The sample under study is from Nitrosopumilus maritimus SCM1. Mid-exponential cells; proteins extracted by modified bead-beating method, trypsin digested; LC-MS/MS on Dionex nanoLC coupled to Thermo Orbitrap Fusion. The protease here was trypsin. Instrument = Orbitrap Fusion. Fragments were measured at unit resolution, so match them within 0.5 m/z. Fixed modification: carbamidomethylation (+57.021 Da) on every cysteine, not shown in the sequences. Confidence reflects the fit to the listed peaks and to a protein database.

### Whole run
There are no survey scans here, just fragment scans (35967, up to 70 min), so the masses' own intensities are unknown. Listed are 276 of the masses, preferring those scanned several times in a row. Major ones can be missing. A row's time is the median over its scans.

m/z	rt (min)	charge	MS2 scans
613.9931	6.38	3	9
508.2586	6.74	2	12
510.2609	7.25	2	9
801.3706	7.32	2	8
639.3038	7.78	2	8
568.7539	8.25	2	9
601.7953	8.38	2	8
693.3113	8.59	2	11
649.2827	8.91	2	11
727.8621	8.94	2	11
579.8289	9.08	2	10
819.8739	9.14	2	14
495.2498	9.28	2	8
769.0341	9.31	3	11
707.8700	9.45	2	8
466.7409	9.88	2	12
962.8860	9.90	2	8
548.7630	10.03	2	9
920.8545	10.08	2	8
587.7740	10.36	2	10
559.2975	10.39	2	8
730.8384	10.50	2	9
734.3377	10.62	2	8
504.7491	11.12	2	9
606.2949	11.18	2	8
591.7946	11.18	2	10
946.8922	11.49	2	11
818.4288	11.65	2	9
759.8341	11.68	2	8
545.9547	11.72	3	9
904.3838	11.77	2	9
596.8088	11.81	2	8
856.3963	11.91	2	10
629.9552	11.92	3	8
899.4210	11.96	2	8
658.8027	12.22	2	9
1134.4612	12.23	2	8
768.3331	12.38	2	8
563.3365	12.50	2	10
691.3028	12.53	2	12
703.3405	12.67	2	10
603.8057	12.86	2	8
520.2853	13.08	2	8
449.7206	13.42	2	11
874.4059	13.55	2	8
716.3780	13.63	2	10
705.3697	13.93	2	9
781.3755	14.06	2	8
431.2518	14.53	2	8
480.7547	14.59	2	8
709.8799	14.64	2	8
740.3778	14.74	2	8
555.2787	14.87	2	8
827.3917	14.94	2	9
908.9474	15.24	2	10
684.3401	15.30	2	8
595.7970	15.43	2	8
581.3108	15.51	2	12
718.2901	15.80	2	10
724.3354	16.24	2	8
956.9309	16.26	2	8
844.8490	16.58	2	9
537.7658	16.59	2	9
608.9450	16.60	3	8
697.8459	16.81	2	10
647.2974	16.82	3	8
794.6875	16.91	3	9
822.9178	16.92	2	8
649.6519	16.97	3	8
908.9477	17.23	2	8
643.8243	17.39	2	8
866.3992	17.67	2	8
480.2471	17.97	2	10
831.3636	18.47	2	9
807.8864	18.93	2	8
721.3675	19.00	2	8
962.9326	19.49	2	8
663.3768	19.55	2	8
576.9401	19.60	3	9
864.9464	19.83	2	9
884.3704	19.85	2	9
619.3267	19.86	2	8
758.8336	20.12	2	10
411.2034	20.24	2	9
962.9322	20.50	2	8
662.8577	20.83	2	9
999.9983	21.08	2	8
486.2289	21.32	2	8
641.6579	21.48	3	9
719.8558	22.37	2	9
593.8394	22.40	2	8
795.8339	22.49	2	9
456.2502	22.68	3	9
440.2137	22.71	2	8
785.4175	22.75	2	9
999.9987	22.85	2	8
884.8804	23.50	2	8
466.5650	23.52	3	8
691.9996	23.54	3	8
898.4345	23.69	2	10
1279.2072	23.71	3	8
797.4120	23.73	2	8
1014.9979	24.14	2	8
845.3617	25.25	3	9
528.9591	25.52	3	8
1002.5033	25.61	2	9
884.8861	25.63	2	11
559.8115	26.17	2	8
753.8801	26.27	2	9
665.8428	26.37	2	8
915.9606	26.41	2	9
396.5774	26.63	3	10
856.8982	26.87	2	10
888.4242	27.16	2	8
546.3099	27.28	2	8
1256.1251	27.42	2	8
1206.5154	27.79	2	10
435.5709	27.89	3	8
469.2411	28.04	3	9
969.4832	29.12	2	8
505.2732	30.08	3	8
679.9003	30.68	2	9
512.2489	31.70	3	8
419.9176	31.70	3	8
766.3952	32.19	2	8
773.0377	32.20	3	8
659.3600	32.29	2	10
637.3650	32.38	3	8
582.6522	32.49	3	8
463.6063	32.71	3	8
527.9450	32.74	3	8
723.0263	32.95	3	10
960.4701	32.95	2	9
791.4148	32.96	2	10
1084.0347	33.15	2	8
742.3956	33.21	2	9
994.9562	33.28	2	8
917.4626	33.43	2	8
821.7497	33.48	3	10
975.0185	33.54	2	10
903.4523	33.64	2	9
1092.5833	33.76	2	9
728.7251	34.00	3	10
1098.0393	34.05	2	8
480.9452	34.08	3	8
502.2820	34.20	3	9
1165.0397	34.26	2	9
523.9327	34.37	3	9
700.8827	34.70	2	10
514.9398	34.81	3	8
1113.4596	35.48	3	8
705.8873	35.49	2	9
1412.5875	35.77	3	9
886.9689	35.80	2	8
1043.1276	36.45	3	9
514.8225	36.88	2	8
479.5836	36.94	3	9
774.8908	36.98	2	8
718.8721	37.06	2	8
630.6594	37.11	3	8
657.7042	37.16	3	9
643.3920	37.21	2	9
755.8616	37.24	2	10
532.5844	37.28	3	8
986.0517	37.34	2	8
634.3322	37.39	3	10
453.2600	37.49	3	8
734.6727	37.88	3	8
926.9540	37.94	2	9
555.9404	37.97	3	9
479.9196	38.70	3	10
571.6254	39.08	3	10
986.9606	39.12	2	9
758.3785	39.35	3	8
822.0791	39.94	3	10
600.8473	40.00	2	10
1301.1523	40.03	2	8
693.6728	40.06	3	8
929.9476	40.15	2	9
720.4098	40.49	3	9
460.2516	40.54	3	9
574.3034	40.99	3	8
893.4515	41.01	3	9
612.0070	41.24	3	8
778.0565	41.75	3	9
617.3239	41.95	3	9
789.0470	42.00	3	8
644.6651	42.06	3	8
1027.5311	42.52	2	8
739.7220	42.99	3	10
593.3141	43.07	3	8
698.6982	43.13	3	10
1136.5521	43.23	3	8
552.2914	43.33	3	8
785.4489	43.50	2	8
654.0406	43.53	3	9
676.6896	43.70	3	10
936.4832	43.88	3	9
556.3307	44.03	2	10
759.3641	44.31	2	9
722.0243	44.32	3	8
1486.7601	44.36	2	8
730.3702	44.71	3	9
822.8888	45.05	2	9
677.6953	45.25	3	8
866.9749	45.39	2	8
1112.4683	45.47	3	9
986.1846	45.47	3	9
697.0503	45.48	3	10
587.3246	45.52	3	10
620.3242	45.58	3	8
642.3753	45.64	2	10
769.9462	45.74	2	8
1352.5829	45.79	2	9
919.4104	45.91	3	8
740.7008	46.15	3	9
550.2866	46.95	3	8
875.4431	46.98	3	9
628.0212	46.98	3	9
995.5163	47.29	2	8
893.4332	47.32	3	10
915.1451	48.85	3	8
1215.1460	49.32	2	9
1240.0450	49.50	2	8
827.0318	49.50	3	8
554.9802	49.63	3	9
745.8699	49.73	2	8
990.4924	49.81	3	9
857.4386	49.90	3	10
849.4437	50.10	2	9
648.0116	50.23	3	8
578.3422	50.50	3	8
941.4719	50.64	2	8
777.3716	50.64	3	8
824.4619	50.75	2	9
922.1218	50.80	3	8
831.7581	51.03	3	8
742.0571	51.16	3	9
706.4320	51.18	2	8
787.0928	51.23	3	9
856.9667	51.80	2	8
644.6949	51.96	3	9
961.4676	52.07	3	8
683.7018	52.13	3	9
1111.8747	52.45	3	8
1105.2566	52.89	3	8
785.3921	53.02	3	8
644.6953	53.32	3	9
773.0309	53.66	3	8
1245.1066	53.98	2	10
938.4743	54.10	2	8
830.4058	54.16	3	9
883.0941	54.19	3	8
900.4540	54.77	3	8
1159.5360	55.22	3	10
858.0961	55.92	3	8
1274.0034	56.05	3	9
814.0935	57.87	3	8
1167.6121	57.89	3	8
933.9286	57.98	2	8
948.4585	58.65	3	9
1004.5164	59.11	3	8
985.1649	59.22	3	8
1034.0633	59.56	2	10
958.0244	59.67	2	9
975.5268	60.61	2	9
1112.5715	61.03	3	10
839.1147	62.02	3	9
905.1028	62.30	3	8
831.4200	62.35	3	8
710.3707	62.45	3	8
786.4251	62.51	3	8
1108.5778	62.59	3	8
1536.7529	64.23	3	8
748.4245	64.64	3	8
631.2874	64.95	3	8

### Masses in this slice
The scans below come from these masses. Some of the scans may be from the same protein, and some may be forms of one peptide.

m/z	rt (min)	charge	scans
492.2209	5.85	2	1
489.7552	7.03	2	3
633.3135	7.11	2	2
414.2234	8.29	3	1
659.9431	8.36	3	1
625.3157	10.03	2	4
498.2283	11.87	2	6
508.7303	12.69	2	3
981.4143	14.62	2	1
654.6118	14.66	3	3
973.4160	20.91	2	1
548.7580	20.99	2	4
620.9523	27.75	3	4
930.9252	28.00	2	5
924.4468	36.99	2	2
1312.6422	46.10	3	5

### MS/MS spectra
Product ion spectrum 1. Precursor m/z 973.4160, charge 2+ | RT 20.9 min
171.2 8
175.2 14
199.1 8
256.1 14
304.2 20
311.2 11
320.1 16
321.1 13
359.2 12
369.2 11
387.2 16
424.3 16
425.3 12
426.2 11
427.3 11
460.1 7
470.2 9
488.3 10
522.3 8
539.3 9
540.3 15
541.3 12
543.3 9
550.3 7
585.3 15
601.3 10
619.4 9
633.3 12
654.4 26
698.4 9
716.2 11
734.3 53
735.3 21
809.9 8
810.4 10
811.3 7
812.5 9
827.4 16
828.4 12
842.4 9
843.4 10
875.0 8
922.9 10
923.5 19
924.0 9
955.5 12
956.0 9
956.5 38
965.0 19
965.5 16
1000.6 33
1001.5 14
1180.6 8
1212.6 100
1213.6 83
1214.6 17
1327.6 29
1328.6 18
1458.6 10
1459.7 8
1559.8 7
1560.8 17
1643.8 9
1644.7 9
Call: TPGMTMDPDGMNISAHDR - secure
Source protein: Secreted periplasmic Zn-dependent protease (Nmar_1638, A9A1L9)
Fragment matches: {"y11": 1212.6, "y11 M+1": 1213.6, "b7": 734.3, "y9": 1000.6, "y12": 1327.6, "b7 M+1": 735.3, "y12 M+1": 1328.6, "b4": 387.2, "y5": 585.3, "y1": 175.2, "b3": 256.1, "y9 M+1": 1001.5, "a4": 359.2, "y3": 427.3, "b7-H2O": 716.2, "b4-H2O": 369.2, "b5": 488.3, "b6-H2O": 601.3, "y17++": 922.9, "y13": 1458.6, "b6": 619.4, "y6": 698.4, "b5-H2O": 470.2, "y7": 812.5, "b2": 199.1, "y13 M+1": 1459.7, "a2": 171.2, "y14": 1559.8, "a5": 460.1}

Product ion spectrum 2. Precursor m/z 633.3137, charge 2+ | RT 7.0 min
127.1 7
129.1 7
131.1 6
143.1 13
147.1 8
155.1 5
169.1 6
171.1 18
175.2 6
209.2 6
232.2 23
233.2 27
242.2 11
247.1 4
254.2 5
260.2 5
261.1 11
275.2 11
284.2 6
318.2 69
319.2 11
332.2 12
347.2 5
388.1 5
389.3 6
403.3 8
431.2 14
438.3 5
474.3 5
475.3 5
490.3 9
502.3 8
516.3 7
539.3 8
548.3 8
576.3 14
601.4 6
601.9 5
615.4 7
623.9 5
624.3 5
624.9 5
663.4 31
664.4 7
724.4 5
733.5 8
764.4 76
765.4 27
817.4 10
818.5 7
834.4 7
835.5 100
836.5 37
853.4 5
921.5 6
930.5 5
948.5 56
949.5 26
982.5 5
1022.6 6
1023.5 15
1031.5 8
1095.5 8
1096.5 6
Call: AVM(ox)IATSTQDGR - secure
Source protein: Secreted periplasmic Zn-dependent protease (Nmar_1638, A9A1L9)
Fragment matches: {"y8": 835.5, "y7": 764.4, "b3": 318.2, "y9": 948.5, "y8 M+1": 836.5, "y6": 663.4, "y7 M+1": 765.4, "y9 M+1": 949.5, "y2": 232.2, "b2": 171.1, "y5": 576.3, "b4": 431.2, "a2": 143.1, "y6++": 332.2, "y8-H2O": 817.4, "a4": 403.3, "b5": 502.3, "y10++": 548.3, "y10": 1095.5, "y6 M+1": 664.4, "y1": 175.2, "y10 M+1": 1096.5, "y9-H2O": 930.5, "y3": 347.2, "precursor-H2O++": 624.3, "a5": 474.3}

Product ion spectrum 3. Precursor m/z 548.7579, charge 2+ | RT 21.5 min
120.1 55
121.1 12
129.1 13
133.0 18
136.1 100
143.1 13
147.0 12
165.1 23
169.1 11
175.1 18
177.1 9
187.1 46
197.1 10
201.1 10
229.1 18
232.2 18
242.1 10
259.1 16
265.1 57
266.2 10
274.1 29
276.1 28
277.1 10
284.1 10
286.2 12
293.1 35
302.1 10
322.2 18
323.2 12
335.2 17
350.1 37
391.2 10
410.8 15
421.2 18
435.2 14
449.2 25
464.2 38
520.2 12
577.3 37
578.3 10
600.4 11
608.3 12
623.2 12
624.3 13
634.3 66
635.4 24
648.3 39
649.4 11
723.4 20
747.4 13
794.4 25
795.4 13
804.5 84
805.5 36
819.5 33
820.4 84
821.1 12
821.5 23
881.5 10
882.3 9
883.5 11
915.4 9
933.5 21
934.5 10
Call: YEGIGWTDR - secure
Source protein: Secreted periplasmic Zn-dependent protease (Nmar_1638, A9A1L9)
Fragment matches: {"y7": 804.5, "y5": 634.3, "a2": 265.1, "y4": 577.3, "b3": 350.1, "y7 M+1": 805.5, "b2": 293.1, "y5 M+1": 635.4, "y8": 933.5, "y1": 175.1, "a3": 322.2, "y6": 747.4, "b5": 520.2, "y8 M+1": 934.5, "y3": 391.2, "y4 M+1": 578.3, "y8-H2O": 915.4}

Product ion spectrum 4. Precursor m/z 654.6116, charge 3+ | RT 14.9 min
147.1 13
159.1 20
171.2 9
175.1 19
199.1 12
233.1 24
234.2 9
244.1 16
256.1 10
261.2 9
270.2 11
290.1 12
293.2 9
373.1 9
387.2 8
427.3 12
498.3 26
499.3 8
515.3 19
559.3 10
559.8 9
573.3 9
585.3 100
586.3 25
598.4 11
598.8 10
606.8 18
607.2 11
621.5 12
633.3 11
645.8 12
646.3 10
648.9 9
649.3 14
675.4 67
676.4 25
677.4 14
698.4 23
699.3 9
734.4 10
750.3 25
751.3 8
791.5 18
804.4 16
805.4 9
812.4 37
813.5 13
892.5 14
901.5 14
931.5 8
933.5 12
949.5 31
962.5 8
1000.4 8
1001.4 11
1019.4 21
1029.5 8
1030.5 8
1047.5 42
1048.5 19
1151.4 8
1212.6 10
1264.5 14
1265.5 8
Compared with scan 1, the neutral mass is about 16.00 Da heavier. The peaks in common include that scan's b4, y1, y3, y5, y6, y7, y9 and y11. Moved by the same mass: scan 1's b7 to 750.3.
Call: TPGMTM(ox)DPDGMNISAHDR - probable; or TPGM(ox)TMDPDGMNISAHDR - outside chance
Localization is not certain.
Source protein: Secreted periplasmic Zn-dependent protease (Nmar_1638, A9A1L9)
Fragment matches (first sequence): {"y5": 585.3, "y7": 812.4, "y4": 498.3, "b7": 750.3, "y5 M+1": 586.3, "y6": 698.4, "b10": 1019.4, "y1": 175.1, "y11++": 606.8, "b12": 1264.5, "y7 M+1": 813.5, "y3": 427.3, "y2": 290.1, "b2": 199.1, "b10-H2O": 1001.4, "y11": 1212.6, "b3": 256.1, "precursor-H2O+++": 648.9, "y5++": 293.2, "a2": 171.2, "y6 M+1": 699.3, "b12 M+1": 1265.5, "b4": 387.2, "y9": 1000.4, "y4 M+1": 499.3, "b7 M+1": 751.3, "b9": 962.5}

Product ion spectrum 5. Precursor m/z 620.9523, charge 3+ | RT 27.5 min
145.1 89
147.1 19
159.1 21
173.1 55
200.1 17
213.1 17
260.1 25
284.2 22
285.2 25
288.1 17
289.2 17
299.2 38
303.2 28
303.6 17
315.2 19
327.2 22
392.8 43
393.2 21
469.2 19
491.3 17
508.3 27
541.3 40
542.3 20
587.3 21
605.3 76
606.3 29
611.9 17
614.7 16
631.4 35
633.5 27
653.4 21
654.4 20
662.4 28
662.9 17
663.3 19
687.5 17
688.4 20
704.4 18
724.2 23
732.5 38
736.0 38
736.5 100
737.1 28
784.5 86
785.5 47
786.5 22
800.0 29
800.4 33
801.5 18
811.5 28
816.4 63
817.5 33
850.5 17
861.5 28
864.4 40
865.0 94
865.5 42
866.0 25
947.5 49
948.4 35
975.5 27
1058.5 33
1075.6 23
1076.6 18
Call: TAYYTWQMGQAEFHK - secure
Source protein: Secreted periplasmic Zn-dependent protease (Nmar_1638, A9A1L9)
Fragment matches: {"a2": 145.1, "y7": 816.4, "b2": 173.1, "y8": 947.5, "y5": 631.4, "y8 M+1": 948.4, "y7 M+1": 817.5, "y9": 1075.6, "y2": 284.2, "imm(W)": 159.1, "y1": 147.1, "y9 M+1": 1076.6}

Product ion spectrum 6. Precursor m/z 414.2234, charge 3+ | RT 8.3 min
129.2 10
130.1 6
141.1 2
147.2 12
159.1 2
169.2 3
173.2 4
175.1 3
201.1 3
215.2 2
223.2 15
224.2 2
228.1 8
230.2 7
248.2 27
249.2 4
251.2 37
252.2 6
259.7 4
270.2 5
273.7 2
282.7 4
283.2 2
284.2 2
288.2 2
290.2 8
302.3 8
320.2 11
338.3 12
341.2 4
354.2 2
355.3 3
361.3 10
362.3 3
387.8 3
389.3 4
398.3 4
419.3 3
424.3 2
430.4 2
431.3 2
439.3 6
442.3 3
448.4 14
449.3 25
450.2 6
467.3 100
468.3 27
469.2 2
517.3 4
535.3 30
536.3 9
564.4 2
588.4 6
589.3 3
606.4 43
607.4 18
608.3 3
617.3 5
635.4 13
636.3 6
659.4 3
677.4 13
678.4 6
Call: HLSEPAASSLTK - secure
Source protein: Secreted periplasmic Zn-dependent protease (Nmar_1638, A9A1L9)
Fragment matches: {"b4": 467.3, "y6": 606.4, "b2": 251.2, "y5": 535.3, "y2": 248.2, "b4 M+1": 468.3, "b4-H2O": 449.3, "y6 M+1": 607.4, "a2": 223.2, "y4": 448.4, "y7": 677.4, "b6": 635.4, "y1": 147.2, "b3": 338.3, "b3-H2O": 320.2, "y1-H2O": 129.2, "y3": 361.3, "y2-H2O": 230.2, "y7 M+1": 678.4, "b4-H2O M+1": 450.2, "b6 M+1": 636.3, "y5-H2O": 517.3, "y3 M+1": 362.3, "b5": 564.4}

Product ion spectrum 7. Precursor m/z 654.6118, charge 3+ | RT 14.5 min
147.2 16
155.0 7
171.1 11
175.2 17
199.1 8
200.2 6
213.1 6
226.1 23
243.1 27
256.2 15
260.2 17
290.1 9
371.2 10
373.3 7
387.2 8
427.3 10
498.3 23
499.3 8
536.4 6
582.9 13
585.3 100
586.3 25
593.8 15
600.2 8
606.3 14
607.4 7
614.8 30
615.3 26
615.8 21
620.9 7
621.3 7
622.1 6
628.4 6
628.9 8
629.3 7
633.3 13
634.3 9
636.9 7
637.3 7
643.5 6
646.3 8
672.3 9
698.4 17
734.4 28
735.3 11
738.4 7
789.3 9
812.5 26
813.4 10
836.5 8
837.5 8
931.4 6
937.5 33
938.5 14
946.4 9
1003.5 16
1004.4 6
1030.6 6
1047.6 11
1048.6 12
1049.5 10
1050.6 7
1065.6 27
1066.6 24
The same precursor as scan 4 and at about the same time. A modification may sit on another residue here, which would move the fragments between the two sites. The peaks in common include that scan's b4, y1, y2, y3, y4, y5, y6 and y7.
Call: TPGMTMDPDGM(ox)NISAHDR - secure
Source protein: Secreted periplasmic Zn-dependent protease (Nmar_1638, A9A1L9)
Fragment matches: {"y5": 585.3, "y11++": 614.8, "b7": 734.4, "y7": 812.5, "y5 M+1": 586.3, "y4": 498.3, "y1": 175.2, "y6": 698.4, "b10": 1003.5, "b3": 256.2, "a2": 171.1, "b7 M+1": 735.3, "y3": 427.3, "b9": 946.4, "y2": 290.1, "y12++": 672.3, "b2": 199.1, "b4": 387.2, "y4 M+1": 499.3, "b10 M+1": 1004.4}

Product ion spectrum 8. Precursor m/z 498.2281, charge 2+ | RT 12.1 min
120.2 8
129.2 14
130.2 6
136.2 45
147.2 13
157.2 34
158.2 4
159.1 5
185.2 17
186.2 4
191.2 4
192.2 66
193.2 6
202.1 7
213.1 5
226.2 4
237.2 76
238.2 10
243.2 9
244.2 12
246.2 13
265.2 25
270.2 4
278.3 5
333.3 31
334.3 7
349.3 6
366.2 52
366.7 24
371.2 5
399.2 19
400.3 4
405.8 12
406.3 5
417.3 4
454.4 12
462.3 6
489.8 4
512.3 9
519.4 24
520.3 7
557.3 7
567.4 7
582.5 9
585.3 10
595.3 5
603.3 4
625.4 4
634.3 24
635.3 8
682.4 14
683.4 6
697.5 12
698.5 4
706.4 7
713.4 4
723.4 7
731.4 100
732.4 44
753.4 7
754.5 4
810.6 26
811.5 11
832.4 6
Call: YTPDGEWK - secure
Source protein: Secreted periplasmic Zn-dependent protease (Nmar_1638, A9A1L9)
Fragment matches: {"y6": 731.4, "a2": 237.2, "y6++": 366.2, "y6 M+1": 732.4, "y2": 333.3, "b2": 265.2, "y4": 519.4, "y5": 634.3, "y1-H2O": 129.2, "y1": 147.2, "y4 M+1": 520.3, "y3": 462.3, "y7": 832.4, "imm(W)": 159.1, "y6-H2O": 713.4}

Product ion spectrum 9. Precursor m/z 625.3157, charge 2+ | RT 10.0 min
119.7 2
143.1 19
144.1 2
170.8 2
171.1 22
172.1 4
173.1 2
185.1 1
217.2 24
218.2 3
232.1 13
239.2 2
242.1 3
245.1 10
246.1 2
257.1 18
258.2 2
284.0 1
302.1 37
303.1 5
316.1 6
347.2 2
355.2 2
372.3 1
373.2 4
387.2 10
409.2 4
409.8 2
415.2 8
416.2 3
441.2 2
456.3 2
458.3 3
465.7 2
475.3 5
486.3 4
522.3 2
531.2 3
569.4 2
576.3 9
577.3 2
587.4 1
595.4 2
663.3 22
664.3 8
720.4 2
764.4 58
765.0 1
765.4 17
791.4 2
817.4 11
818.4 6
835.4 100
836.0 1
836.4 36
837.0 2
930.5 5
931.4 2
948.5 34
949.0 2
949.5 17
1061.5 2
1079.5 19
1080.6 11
Against scan 2, this peptide measures about 16.00 Da lighter. The peaks in common include that scan's b2, y2, y3, y5, y6, y7, y8 and y9. Moved by the same mass: that scan's b3 to 302.1, b4 to 415.2, b5 to 486.3, y10 to 1079.5.
Call: AVMIATSTQDGR - secure
Source protein: Secreted periplasmic Zn-dependent protease (Nmar_1638, A9A1L9)
Fragment matches: {"y8": 835.4, "y7": 764.4, "b3": 302.1, "y9": 948.5, "b2": 171.1, "y6": 663.3, "a2": 143.1, "y10": 1079.5, "y2": 232.1, "y10 M+1": 1080.6, "y8-H2O": 817.4, "a4": 387.2, "y5": 576.3, "b4": 415.2, "y6 M+1": 664.3, "y4": 475.3, "y9-H2O": 930.5, "b5": 486.3, "y8-H2O++": 409.2, "y10-H2O++": 531.2, "b4 M+1": 416.2, "y5 M+1": 577.3, "y3": 347.2, "b6": 587.4}

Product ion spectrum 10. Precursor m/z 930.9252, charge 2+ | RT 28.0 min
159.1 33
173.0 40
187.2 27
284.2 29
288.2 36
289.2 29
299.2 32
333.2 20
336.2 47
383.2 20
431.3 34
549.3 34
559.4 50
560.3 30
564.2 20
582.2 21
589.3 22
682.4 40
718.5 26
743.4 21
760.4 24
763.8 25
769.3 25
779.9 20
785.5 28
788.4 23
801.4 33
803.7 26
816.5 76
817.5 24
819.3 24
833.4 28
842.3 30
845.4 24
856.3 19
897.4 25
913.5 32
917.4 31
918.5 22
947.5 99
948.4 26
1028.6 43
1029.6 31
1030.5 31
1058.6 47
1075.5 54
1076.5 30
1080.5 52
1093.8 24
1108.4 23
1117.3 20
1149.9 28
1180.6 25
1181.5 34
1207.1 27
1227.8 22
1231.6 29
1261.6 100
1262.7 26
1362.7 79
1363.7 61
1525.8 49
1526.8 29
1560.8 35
The same neutral mass as scan 5, at another charge and at about the same time. The peaks in common include scan 5's b2, y2, y7, y8 and y9.
Call: TAYYTWQMGQAEFHK - secure
Source protein: Secreted periplasmic Zn-dependent protease (Nmar_1638, A9A1L9)
Fragment matches: {"y10": 1261.6, "y8": 947.5, "y11": 1362.7, "y7": 816.5, "y11 M+1": 1363.7, "y9": 1075.5, "y12": 1525.8, "b3": 336.2, "b2": 173.0, "y3": 431.3, "imm(W)": 159.1, "y9 M+1": 1076.5, "y2": 284.2, "y12 M+1": 1526.8, "y8 M+1": 948.4, "y10 M+1": 1262.7, "b7-NH3": 897.4, "y7 M+1": 817.5, "b5-H2O": 582.2}

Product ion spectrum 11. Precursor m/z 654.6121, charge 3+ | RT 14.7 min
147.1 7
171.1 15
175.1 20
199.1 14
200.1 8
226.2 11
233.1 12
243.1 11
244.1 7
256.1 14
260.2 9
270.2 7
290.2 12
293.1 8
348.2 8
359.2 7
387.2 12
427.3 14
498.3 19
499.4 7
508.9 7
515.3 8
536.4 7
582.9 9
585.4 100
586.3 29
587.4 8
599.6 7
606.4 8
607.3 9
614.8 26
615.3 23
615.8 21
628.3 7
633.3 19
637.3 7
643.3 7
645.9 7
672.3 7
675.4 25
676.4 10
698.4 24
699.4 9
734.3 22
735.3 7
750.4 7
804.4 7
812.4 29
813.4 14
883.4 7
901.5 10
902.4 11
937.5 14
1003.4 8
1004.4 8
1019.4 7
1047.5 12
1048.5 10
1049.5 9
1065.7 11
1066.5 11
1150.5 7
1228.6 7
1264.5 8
The same precursor as scan 7 and at about the same time. The peaks in common include that scan's y2, y3, y4, y5, y6, y7, y11++ and y12++.
Call: TPGMTMDPDGM(ox)NISAHDR - secure
Source protein: Secreted periplasmic Zn-dependent protease (Nmar_1638, A9A1L9)
Fragment matches: {"y5": 585.4, "y5 M+1": 586.3, "y7": 812.4, "y11++": 614.8, "y6": 698.4, "b7": 734.3, "y1": 175.1, "y4": 498.3, "a2": 171.1, "y3": 427.3, "b2": 199.1, "b3": 256.1, "y7 M+1": 813.4, "y2": 290.2, "b4": 387.2, "y6 M+1": 699.4, "y5++": 293.1, "b10": 1003.4, "b12": 1264.5, "a4": 359.2, "b7 M+1": 735.3, "b11": 1150.5, "y4 M+1": 499.4, "y11": 1228.6, "y9++": 508.9, "y12++": 672.3}

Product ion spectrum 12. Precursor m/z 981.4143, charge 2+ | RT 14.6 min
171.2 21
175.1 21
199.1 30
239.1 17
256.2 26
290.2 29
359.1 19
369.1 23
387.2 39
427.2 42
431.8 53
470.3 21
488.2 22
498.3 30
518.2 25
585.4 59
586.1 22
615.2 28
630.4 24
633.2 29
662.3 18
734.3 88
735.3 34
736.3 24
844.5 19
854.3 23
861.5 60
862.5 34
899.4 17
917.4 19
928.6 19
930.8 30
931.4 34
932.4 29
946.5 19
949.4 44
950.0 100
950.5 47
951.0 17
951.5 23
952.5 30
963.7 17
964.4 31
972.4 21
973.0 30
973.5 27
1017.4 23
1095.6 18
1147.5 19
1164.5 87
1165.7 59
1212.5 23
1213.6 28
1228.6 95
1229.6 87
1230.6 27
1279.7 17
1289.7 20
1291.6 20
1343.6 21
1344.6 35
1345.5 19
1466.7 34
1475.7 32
Same neutral mass as scan 11, at another charge and at about the same time. The peaks in common include that scan's b4, b7, y1, y2, y3, y4, y5 and y11.
Call: TPGMTMDPDGM(ox)NISAHDR - secure
Source protein: Secreted periplasmic Zn-dependent protease (Nmar_1638, A9A1L9)
Fragment matches: {"y11": 1228.6, "b7": 734.3, "y11 M+1": 1229.6, "y5": 585.4, "y3": 427.2, "b4": 387.2, "b7 M+1": 735.3, "b2": 199.1, "y17++": 930.8, "y4": 498.3, "y2": 290.2, "b3": 256.2, "b4-H2O": 369.1, "b5": 488.2, "precursor-H2O++": 972.4, "y12": 1343.6, "b5-H2O": 470.3, "y1": 175.1, "a2": 171.2, "b9": 946.5, "a4": 359.1, "b3-NH3": 239.1}

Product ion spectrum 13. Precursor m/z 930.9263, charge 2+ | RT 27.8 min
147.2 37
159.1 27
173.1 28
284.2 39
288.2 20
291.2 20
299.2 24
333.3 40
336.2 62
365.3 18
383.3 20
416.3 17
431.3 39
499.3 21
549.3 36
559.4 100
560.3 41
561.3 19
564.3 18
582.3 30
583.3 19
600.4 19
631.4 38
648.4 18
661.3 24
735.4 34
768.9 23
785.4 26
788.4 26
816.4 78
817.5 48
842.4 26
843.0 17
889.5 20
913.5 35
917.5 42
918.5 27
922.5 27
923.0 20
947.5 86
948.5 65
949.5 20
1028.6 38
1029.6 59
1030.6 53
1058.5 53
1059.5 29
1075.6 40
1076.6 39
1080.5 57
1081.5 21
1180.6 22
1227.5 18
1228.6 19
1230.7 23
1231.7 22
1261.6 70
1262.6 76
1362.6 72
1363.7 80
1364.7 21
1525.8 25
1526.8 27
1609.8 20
The same precursor as scan 10 and at about the same time. The peaks in common include scan 10's y2, y3, y7, y8, y9, y10, y11 and y12.
Call: TAYYTWQMGQAEFHK - secure
Source protein: Secreted periplasmic Zn-dependent protease (Nmar_1638, A9A1L9)
Fragment matches: {"y8": 947.5, "y7": 816.4, "y11": 1362.6, "y10": 1261.6, "y8 M+1": 948.5, "b3": 336.2, "y7 M+1": 817.5, "y9": 1075.6, "y2": 284.2, "y3": 431.3, "y5": 631.4, "y1": 147.2, "b5-H2O": 582.3, "b2": 173.1, "y12 M+1": 1526.8, "imm(W)": 159.1, "y12": 1525.8, "b4": 499.3, "b5": 600.4}

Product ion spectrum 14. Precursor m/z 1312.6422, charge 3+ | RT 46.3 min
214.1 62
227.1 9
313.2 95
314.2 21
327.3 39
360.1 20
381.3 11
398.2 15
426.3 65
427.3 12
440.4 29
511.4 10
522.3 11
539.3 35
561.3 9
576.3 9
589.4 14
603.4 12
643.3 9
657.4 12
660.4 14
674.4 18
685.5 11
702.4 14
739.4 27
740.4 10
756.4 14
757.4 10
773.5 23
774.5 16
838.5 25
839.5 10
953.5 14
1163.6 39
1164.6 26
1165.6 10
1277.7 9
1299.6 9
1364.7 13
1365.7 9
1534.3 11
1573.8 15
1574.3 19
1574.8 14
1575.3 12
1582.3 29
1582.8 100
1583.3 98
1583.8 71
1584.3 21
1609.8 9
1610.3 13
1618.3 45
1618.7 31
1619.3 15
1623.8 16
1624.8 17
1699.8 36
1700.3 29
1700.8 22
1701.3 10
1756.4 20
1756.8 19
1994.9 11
Call: VNVLIYAPGWNEDDDKIEQIGTTSNPIDVYTDANR - probable
Source protein: Secreted periplasmic Zn-dependent protease (Nmar_1638, A9A1L9)
Fragment matches: {"b3": 313.2, "b4": 426.3, "b2": 214.1, "y10": 1163.6, "b5": 539.3, "y28++": 1582.3, "y6": 739.4, "y10 M+1": 1164.6, "y7": 838.5, "b7": 773.5, "y3": 360.1, "y15 M+1": 1624.8, "y15": 1623.8, "b7-NH3": 756.4, "y8": 953.5, "b6": 702.4, "y12": 1364.7, "b4 M+1": 427.3, "b6-NH3": 685.5, "b5-NH3": 522.3, "a5": 511.4, "y7 M+1": 839.5, "y6 M+1": 740.4, "y12 M+1": 1365.7, "y5": 576.3, "y11": 1277.7}

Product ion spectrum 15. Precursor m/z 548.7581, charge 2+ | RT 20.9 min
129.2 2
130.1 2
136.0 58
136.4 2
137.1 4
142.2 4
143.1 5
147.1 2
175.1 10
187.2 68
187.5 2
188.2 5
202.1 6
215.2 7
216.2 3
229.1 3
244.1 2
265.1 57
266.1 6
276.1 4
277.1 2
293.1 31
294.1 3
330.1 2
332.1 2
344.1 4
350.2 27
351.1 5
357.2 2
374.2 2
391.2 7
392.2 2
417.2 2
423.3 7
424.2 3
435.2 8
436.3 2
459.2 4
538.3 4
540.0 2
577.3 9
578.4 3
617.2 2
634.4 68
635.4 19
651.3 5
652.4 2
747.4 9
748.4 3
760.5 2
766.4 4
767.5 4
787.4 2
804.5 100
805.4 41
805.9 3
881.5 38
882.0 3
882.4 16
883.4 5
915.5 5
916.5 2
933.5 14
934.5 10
Same precursor as scan 3. Recurring here: scan 3's b3, y1, y3, y4, y5, y6, y7 and y8.
Call: YEGIGWTDR - secure
Source protein: Secreted periplasmic Zn-dependent protease (Nmar_1638, A9A1L9)
Fragment matches: {"y7": 804.5, "y5": 634.4, "a2": 265.1, "y7 M+1": 805.4, "b2": 293.1, "b3": 350.2, "y5 M+1": 635.4, "y8": 933.5, "y1": 175.1, "y8 M+1": 934.5, "y4": 577.3, "y6": 747.4, "a4": 435.2, "y3": 391.2, "y8-H2O": 915.5, "b3 M+1": 351.1, "y6 M+1": 748.4, "y4 M+1": 578.4, "y7-NH3": 787.4, "y3 M+1": 392.2, "y5-NH3": 617.2, "b3-H2O": 332.1}

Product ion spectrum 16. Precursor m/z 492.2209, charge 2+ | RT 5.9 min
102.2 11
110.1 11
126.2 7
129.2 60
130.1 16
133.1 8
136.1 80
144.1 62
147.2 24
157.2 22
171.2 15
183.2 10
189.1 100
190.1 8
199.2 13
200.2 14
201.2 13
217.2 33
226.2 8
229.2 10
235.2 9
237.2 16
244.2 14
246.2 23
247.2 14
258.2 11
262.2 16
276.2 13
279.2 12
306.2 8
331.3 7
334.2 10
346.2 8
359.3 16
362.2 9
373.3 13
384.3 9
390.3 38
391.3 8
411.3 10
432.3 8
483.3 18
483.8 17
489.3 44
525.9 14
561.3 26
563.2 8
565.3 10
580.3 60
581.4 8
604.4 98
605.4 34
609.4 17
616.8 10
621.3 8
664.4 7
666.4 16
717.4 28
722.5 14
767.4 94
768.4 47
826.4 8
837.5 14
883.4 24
Call: DTYDVNEK - secure
Source protein: Secreted periplasmic Zn-dependent protease (Nmar_1638, A9A1L9)
Fragment matches: {"a2": 189.1, "y5": 604.4, "y6": 767.4, "imm(Y)": 136.1, "y1-H2O": 129.2, "y6 M+1": 768.4, "y4": 489.3, "y3": 390.3, "y5 M+1": 605.4, "b2": 217.2, "y1": 147.2, "precursor-H2O++": 483.3, "b7": 837.5, "y3-NH3": 373.3, "b2-H2O": 199.2, "y2": 276.2, "y2-H2O": 258.2, "y6++": 384.3, "b3-H2O": 362.2, "y3 M+1": 391.3}

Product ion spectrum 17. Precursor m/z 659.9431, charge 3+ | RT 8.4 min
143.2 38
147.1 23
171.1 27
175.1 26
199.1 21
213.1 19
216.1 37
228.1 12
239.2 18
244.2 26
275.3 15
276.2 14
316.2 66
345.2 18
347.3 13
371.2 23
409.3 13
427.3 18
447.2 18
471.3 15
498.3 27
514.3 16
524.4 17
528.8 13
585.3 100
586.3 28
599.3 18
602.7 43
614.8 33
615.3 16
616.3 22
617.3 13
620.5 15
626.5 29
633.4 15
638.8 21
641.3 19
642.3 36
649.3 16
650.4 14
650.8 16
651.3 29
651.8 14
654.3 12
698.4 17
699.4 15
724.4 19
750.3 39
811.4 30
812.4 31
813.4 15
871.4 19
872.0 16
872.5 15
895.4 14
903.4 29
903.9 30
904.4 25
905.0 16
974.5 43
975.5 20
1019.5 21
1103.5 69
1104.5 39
Compared with scan 11, the neutral mass is about 15.99 Da heavier. The peaks in common include scan 11's b2, y1, y3, y4, y5, y6, y7 and y11++. Moved by the same mass: that scan's b7 to 750.3, b10 to 1019.5.
Call: TPGMTM(ox)DPDGM(ox)NISAHDR - uncertain; or TPGM(ox)TMDPDGM(ox)NISAHDR - uncertain
Localization is not certain.
Source protein: Secreted periplasmic Zn-dependent protease (Nmar_1638, A9A1L9)
Fragment matches (first sequence): {"y5": 585.3, "b7": 750.3, "y11++": 614.8, "y7": 812.4, "y17+++": 626.5, "y5 M+1": 586.3, "y4": 498.3, "a2": 171.1, "y1": 175.1, "b10": 1019.5, "b2": 199.1, "y3": 427.3, "y6": 698.4, "y7 M+1": 813.4, "a3": 228.1, "precursor-H2O+++": 654.3}

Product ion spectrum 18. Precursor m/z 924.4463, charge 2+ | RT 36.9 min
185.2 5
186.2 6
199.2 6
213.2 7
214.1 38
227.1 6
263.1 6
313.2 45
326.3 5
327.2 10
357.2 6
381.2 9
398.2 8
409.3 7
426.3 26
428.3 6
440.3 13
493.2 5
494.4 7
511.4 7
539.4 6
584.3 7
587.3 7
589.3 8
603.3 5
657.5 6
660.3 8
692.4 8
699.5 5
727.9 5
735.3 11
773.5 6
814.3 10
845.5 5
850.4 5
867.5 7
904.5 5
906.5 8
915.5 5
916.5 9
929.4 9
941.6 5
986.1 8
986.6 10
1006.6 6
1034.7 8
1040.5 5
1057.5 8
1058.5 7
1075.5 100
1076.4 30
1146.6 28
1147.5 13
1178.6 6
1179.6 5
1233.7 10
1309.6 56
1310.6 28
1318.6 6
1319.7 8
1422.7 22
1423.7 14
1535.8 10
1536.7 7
Relative to scan 14, this peptide measures about 2088.03 Da lighter. Recurring here: scan 14's b2, b3, b4, b5 and b7.
Call: VNVLIYAPGWNEDDDK - probable
Source protein: Secreted periplasmic Zn-dependent protease (Nmar_1638, A9A1L9)
Fragment matches: {"y9": 1075.5, "y11": 1309.6, "b3": 313.2, "b2": 214.1, "y9 M+1": 1076.4, "y10": 1146.6, "y11 M+1": 1310.6, "b4": 426.3, "y12": 1422.7, "y12 M+1": 1423.7, "y10 M+1": 1147.5, "y6": 735.3, "y13": 1535.8, "a4": 398.2, "y9-H2O": 1057.5, "y13 M+1": 1536.7, "a5": 511.4, "b4-NH3": 409.3, "b7": 773.5, "a2": 186.2, "b5": 539.4, "precursor-H2O++": 915.5, "y5-H2O": 603.3, "y7-NH3": 904.5}

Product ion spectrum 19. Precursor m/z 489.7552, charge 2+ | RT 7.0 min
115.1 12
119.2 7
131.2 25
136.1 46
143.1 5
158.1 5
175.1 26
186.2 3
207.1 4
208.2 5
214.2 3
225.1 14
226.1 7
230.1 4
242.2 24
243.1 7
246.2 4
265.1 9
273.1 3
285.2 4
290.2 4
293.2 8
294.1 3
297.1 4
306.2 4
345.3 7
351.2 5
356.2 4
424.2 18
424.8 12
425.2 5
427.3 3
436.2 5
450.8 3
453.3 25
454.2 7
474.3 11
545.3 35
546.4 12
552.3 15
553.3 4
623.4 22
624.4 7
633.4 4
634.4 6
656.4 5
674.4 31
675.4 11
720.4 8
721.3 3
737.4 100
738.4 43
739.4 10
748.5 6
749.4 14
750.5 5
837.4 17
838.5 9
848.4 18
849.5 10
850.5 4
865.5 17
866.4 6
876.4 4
Call: IQNAVYDR - secure
Source protein: Secreted periplasmic Zn-dependent protease (Nmar_1638, A9A1L9)
Fragment matches: {"y6": 737.4, "imm(Y)": 136.1, "y6 M+1": 738.4, "y1": 175.1, "y3": 453.3, "b2": 242.2, "y5": 623.4, "y7-NH3": 848.4, "y7-H2O++": 424.2, "y7": 865.5, "y4": 552.3, "b2-NH3": 225.1, "y7-NH3 M+1": 849.5, "y6-NH3": 720.4, "y5 M+1": 624.4, "y3 M+1": 454.2, "y7 M+1": 866.4, "y3-NH3": 436.2, "y1-NH3": 158.1, "y4 M+1": 553.3, "y2": 290.2, "b3": 356.2, "y6-NH3 M+1": 721.3, "y2-NH3": 273.1, "a2": 214.2, "b4": 427.3}

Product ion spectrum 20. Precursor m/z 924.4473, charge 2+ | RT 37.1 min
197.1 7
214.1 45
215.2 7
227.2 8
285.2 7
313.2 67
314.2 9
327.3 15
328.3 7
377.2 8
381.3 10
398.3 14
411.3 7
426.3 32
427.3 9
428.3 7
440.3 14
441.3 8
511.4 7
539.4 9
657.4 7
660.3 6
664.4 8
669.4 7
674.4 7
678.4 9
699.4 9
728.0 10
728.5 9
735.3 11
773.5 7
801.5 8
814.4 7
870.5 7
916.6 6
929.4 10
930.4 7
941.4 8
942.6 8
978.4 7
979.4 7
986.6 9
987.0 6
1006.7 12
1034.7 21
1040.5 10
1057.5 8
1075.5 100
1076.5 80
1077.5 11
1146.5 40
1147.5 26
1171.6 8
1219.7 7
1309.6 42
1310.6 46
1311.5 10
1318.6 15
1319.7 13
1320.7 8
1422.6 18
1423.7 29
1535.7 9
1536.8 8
Same precursor as scan 18 and at about the same time. Shared peaks include that scan's b5, b7, y6, y9, y10, y11, y12 and y13.
Call: VNVLIYAPGWNEDDDK - secure
Source protein: Secreted periplasmic Zn-dependent protease (Nmar_1638, A9A1L9)
Fragment matches: {"y9": 1075.5, "y9 M+1": 1076.5, "b3": 313.2, "b2": 214.1, "y11": 1309.6, "y10": 1146.5, "b4": 426.3, "y10 M+1": 1147.5, "y12": 1422.6, "a4": 398.3, "y6": 735.3, "b5": 539.4, "b4 M+1": 427.3, "y13": 1535.7, "y3": 377.2, "y9-H2O": 1057.5, "y13 M+1": 1536.8, "b8": 870.5, "y8": 978.4, "a5": 511.4, "b7": 773.5, "a3": 285.2, "a6": 674.4, "b2-NH3": 197.1}

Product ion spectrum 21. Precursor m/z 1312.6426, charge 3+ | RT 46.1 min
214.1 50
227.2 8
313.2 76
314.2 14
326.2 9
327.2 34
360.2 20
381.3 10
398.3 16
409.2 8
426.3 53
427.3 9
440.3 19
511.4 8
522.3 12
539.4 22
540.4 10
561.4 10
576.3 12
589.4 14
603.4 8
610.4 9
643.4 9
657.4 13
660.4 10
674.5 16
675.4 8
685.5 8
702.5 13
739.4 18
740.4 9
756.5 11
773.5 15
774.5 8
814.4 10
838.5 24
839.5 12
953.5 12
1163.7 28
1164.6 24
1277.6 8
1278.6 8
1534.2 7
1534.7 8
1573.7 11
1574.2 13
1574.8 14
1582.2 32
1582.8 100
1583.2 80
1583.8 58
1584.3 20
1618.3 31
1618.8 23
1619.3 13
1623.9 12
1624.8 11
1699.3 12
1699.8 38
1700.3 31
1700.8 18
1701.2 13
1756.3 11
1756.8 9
Same precursor as scan 14 and at about the same time. Recurring here: that scan's y5, y6, y7, y8, y10, y11, y15 and y28++.
Call: VNVLIYAPGWNEDDDKIEQIGTTSNPIDVYTDANR - probable
Source protein: Secreted periplasmic Zn-dependent protease (Nmar_1638, A9A1L9)
Fragment matches: {"b3": 313.2, "b4": 426.3, "b2": 214.1, "y28++": 1582.2, "y10": 1163.7, "y10 M+1": 1164.6, "y7": 838.5, "b5": 539.4, "y3": 360.2, "y6": 739.4, "a6": 674.5, "a4": 398.3, "b7": 773.5, "b6": 702.5, "y8": 953.5, "y7 M+1": 839.5, "y5": 576.3, "b5-NH3": 522.3, "y30++": 1699.3, "y15": 1623.9, "b7-NH3": 756.5, "y15 M+1": 1624.8, "y31++": 1756.3, "b5 M+1": 540.4, "y6 M+1": 740.4, "b4 M+1": 427.3, "b4-NH3": 409.2, "a5": 511.4, "y11": 1277.6, "b7 M+1": 774.5, "b6-NH3": 685.5, "y11 M+1": 1278.6}

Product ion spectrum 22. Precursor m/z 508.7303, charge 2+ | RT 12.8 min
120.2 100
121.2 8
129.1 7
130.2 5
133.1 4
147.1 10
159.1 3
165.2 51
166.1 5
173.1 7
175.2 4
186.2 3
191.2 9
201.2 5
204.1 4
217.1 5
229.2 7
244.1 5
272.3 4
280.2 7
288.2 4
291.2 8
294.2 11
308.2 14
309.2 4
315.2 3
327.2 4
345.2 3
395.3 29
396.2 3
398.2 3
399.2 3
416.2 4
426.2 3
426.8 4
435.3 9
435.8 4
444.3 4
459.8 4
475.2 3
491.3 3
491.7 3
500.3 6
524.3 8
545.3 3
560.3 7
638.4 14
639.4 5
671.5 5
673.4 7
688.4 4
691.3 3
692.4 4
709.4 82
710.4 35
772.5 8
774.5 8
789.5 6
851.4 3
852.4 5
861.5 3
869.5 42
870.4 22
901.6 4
Call: FCANETFK - secure
Source protein: Secreted periplasmic Zn-dependent protease (Nmar_1638, A9A1L9)
Fragment matches: {"y6": 709.4, "y7": 869.5, "y6 M+1": 710.4, "y3": 395.3, "b7": 870.4, "b2": 308.2, "y5": 638.4, "y2": 294.2, "y1": 147.1, "y7++": 435.3, "y4": 524.3, "b2-NH3": 291.2, "y1-H2O": 129.1, "a2": 280.2, "y5 M+1": 639.4, "y6-NH3": 692.4, "y6-H2O": 691.3, "y7-H2O": 851.4, "y3 M+1": 396.2, "b4-H2O": 475.2}

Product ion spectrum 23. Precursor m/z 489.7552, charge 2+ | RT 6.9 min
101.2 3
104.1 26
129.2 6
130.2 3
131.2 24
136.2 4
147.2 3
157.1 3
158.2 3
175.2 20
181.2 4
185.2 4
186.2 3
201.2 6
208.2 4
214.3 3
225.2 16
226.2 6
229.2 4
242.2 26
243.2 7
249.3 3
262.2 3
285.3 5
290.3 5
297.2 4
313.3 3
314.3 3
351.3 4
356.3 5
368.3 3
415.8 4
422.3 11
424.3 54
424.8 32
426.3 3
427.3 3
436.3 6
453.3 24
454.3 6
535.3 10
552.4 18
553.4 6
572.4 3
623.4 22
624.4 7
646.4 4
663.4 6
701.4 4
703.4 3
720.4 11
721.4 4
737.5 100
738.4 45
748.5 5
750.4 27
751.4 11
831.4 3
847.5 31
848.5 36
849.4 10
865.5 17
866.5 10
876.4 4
Same precursor as scan 19 and at about the same time. Shared peaks include scan 19's b4, y1, y2, y3, y4, y5, y6 and y7.
Call: IQNAVYDR - secure
Source protein: Secreted periplasmic Zn-dependent protease (Nmar_1638, A9A1L9)
Fragment matches: {"y6": 737.5, "y7-H2O++": 424.3, "y6 M+1": 738.4, "y7-NH3": 848.5, "b2": 242.2, "y3": 453.3, "y5": 623.4, "y1": 175.2, "y4": 552.4, "y7": 865.5, "b2-NH3": 225.2, "y6-NH3": 720.4, "y7 M+1": 866.5, "y4-NH3": 535.3, "y7-NH3 M+1": 849.4, "y5 M+1": 624.4, "y4 M+1": 553.4, "y3 M+1": 454.3, "y3-NH3": 436.3, "y2": 290.3, "b3": 356.3, "imm(Y)": 136.2, "y6-NH3 M+1": 721.4, "y1-H2O": 157.1, "a2": 214.3, "b4": 427.3}

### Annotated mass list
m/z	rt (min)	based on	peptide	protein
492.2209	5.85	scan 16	DTYDVNEK	Secreted periplasmic Zn-dependent protease (A9A1L9)
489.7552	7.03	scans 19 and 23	IQNAVYDR	Secreted periplasmic Zn-dependent protease (A9A1L9)
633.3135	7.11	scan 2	AVM(ox)IATSTQDGR	Secreted periplasmic Zn-dependent protease (A9A1L9)
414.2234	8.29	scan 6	HLSEPAASSLTK	Secreted periplasmic Zn-dependent protease (A9A1L9)
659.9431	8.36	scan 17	TPGMTM(ox)DPDGM(ox)NISAHDR (site uncertain)	Secreted periplasmic Zn-dependent protease (A9A1L9)
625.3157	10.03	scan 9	AVMIATSTQDGR	Secreted periplasmic Zn-dependent protease (A9A1L9)
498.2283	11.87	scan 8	YTPDGEWK	Secreted periplasmic Zn-dependent protease (A9A1L9)
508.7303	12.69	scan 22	FCANETFK	Secreted periplasmic Zn-dependent protease (A9A1L9)
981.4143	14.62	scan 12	TPGMTMDPDGM(ox)NISAHDR	Secreted periplasmic Zn-dependent protease (A9A1L9)
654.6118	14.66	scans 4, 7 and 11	TPGMTMDPDGM(ox)NISAHDR	Secreted periplasmic Zn-dependent protease (A9A1L9)
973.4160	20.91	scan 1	TPGMTMDPDGMNISAHDR	Secreted periplasmic Zn-dependent protease (A9A1L9)
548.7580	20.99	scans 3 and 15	YEGIGWTDR	Secreted periplasmic Zn-dependent protease (A9A1L9)
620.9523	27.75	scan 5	TAYYTWQMGQAEFHK	Secreted periplasmic Zn-dependent protease (A9A1L9)
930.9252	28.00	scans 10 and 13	TAYYTWQMGQAEFHK	Secreted periplasmic Zn-dependent protease (A9A1L9)
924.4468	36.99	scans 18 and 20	VNVLIYAPGWNEDDDK	Secreted periplasmic Zn-dependent protease (A9A1L9)
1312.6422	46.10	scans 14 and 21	VNVLIYAPGWNEDDDKIEQIGTTSNPIDVYTDANR	Secreted periplasmic Zn-dependent protease (A9A1L9)

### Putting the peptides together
- Scans 1, 2, 3, 4, 5, 6, 7, 8, 9, 10, 11, 12, 13, 14, 15, 16, 17, 18, 19, 20, 21, 22 and 23: 11 peptides of Secreted periplasmic Zn-dependent protease (Nmar_1638, A9A1L9). These scans cover residues 65-72, 80-123, 163-192, 208-230 and 278-305 of its 623 residues.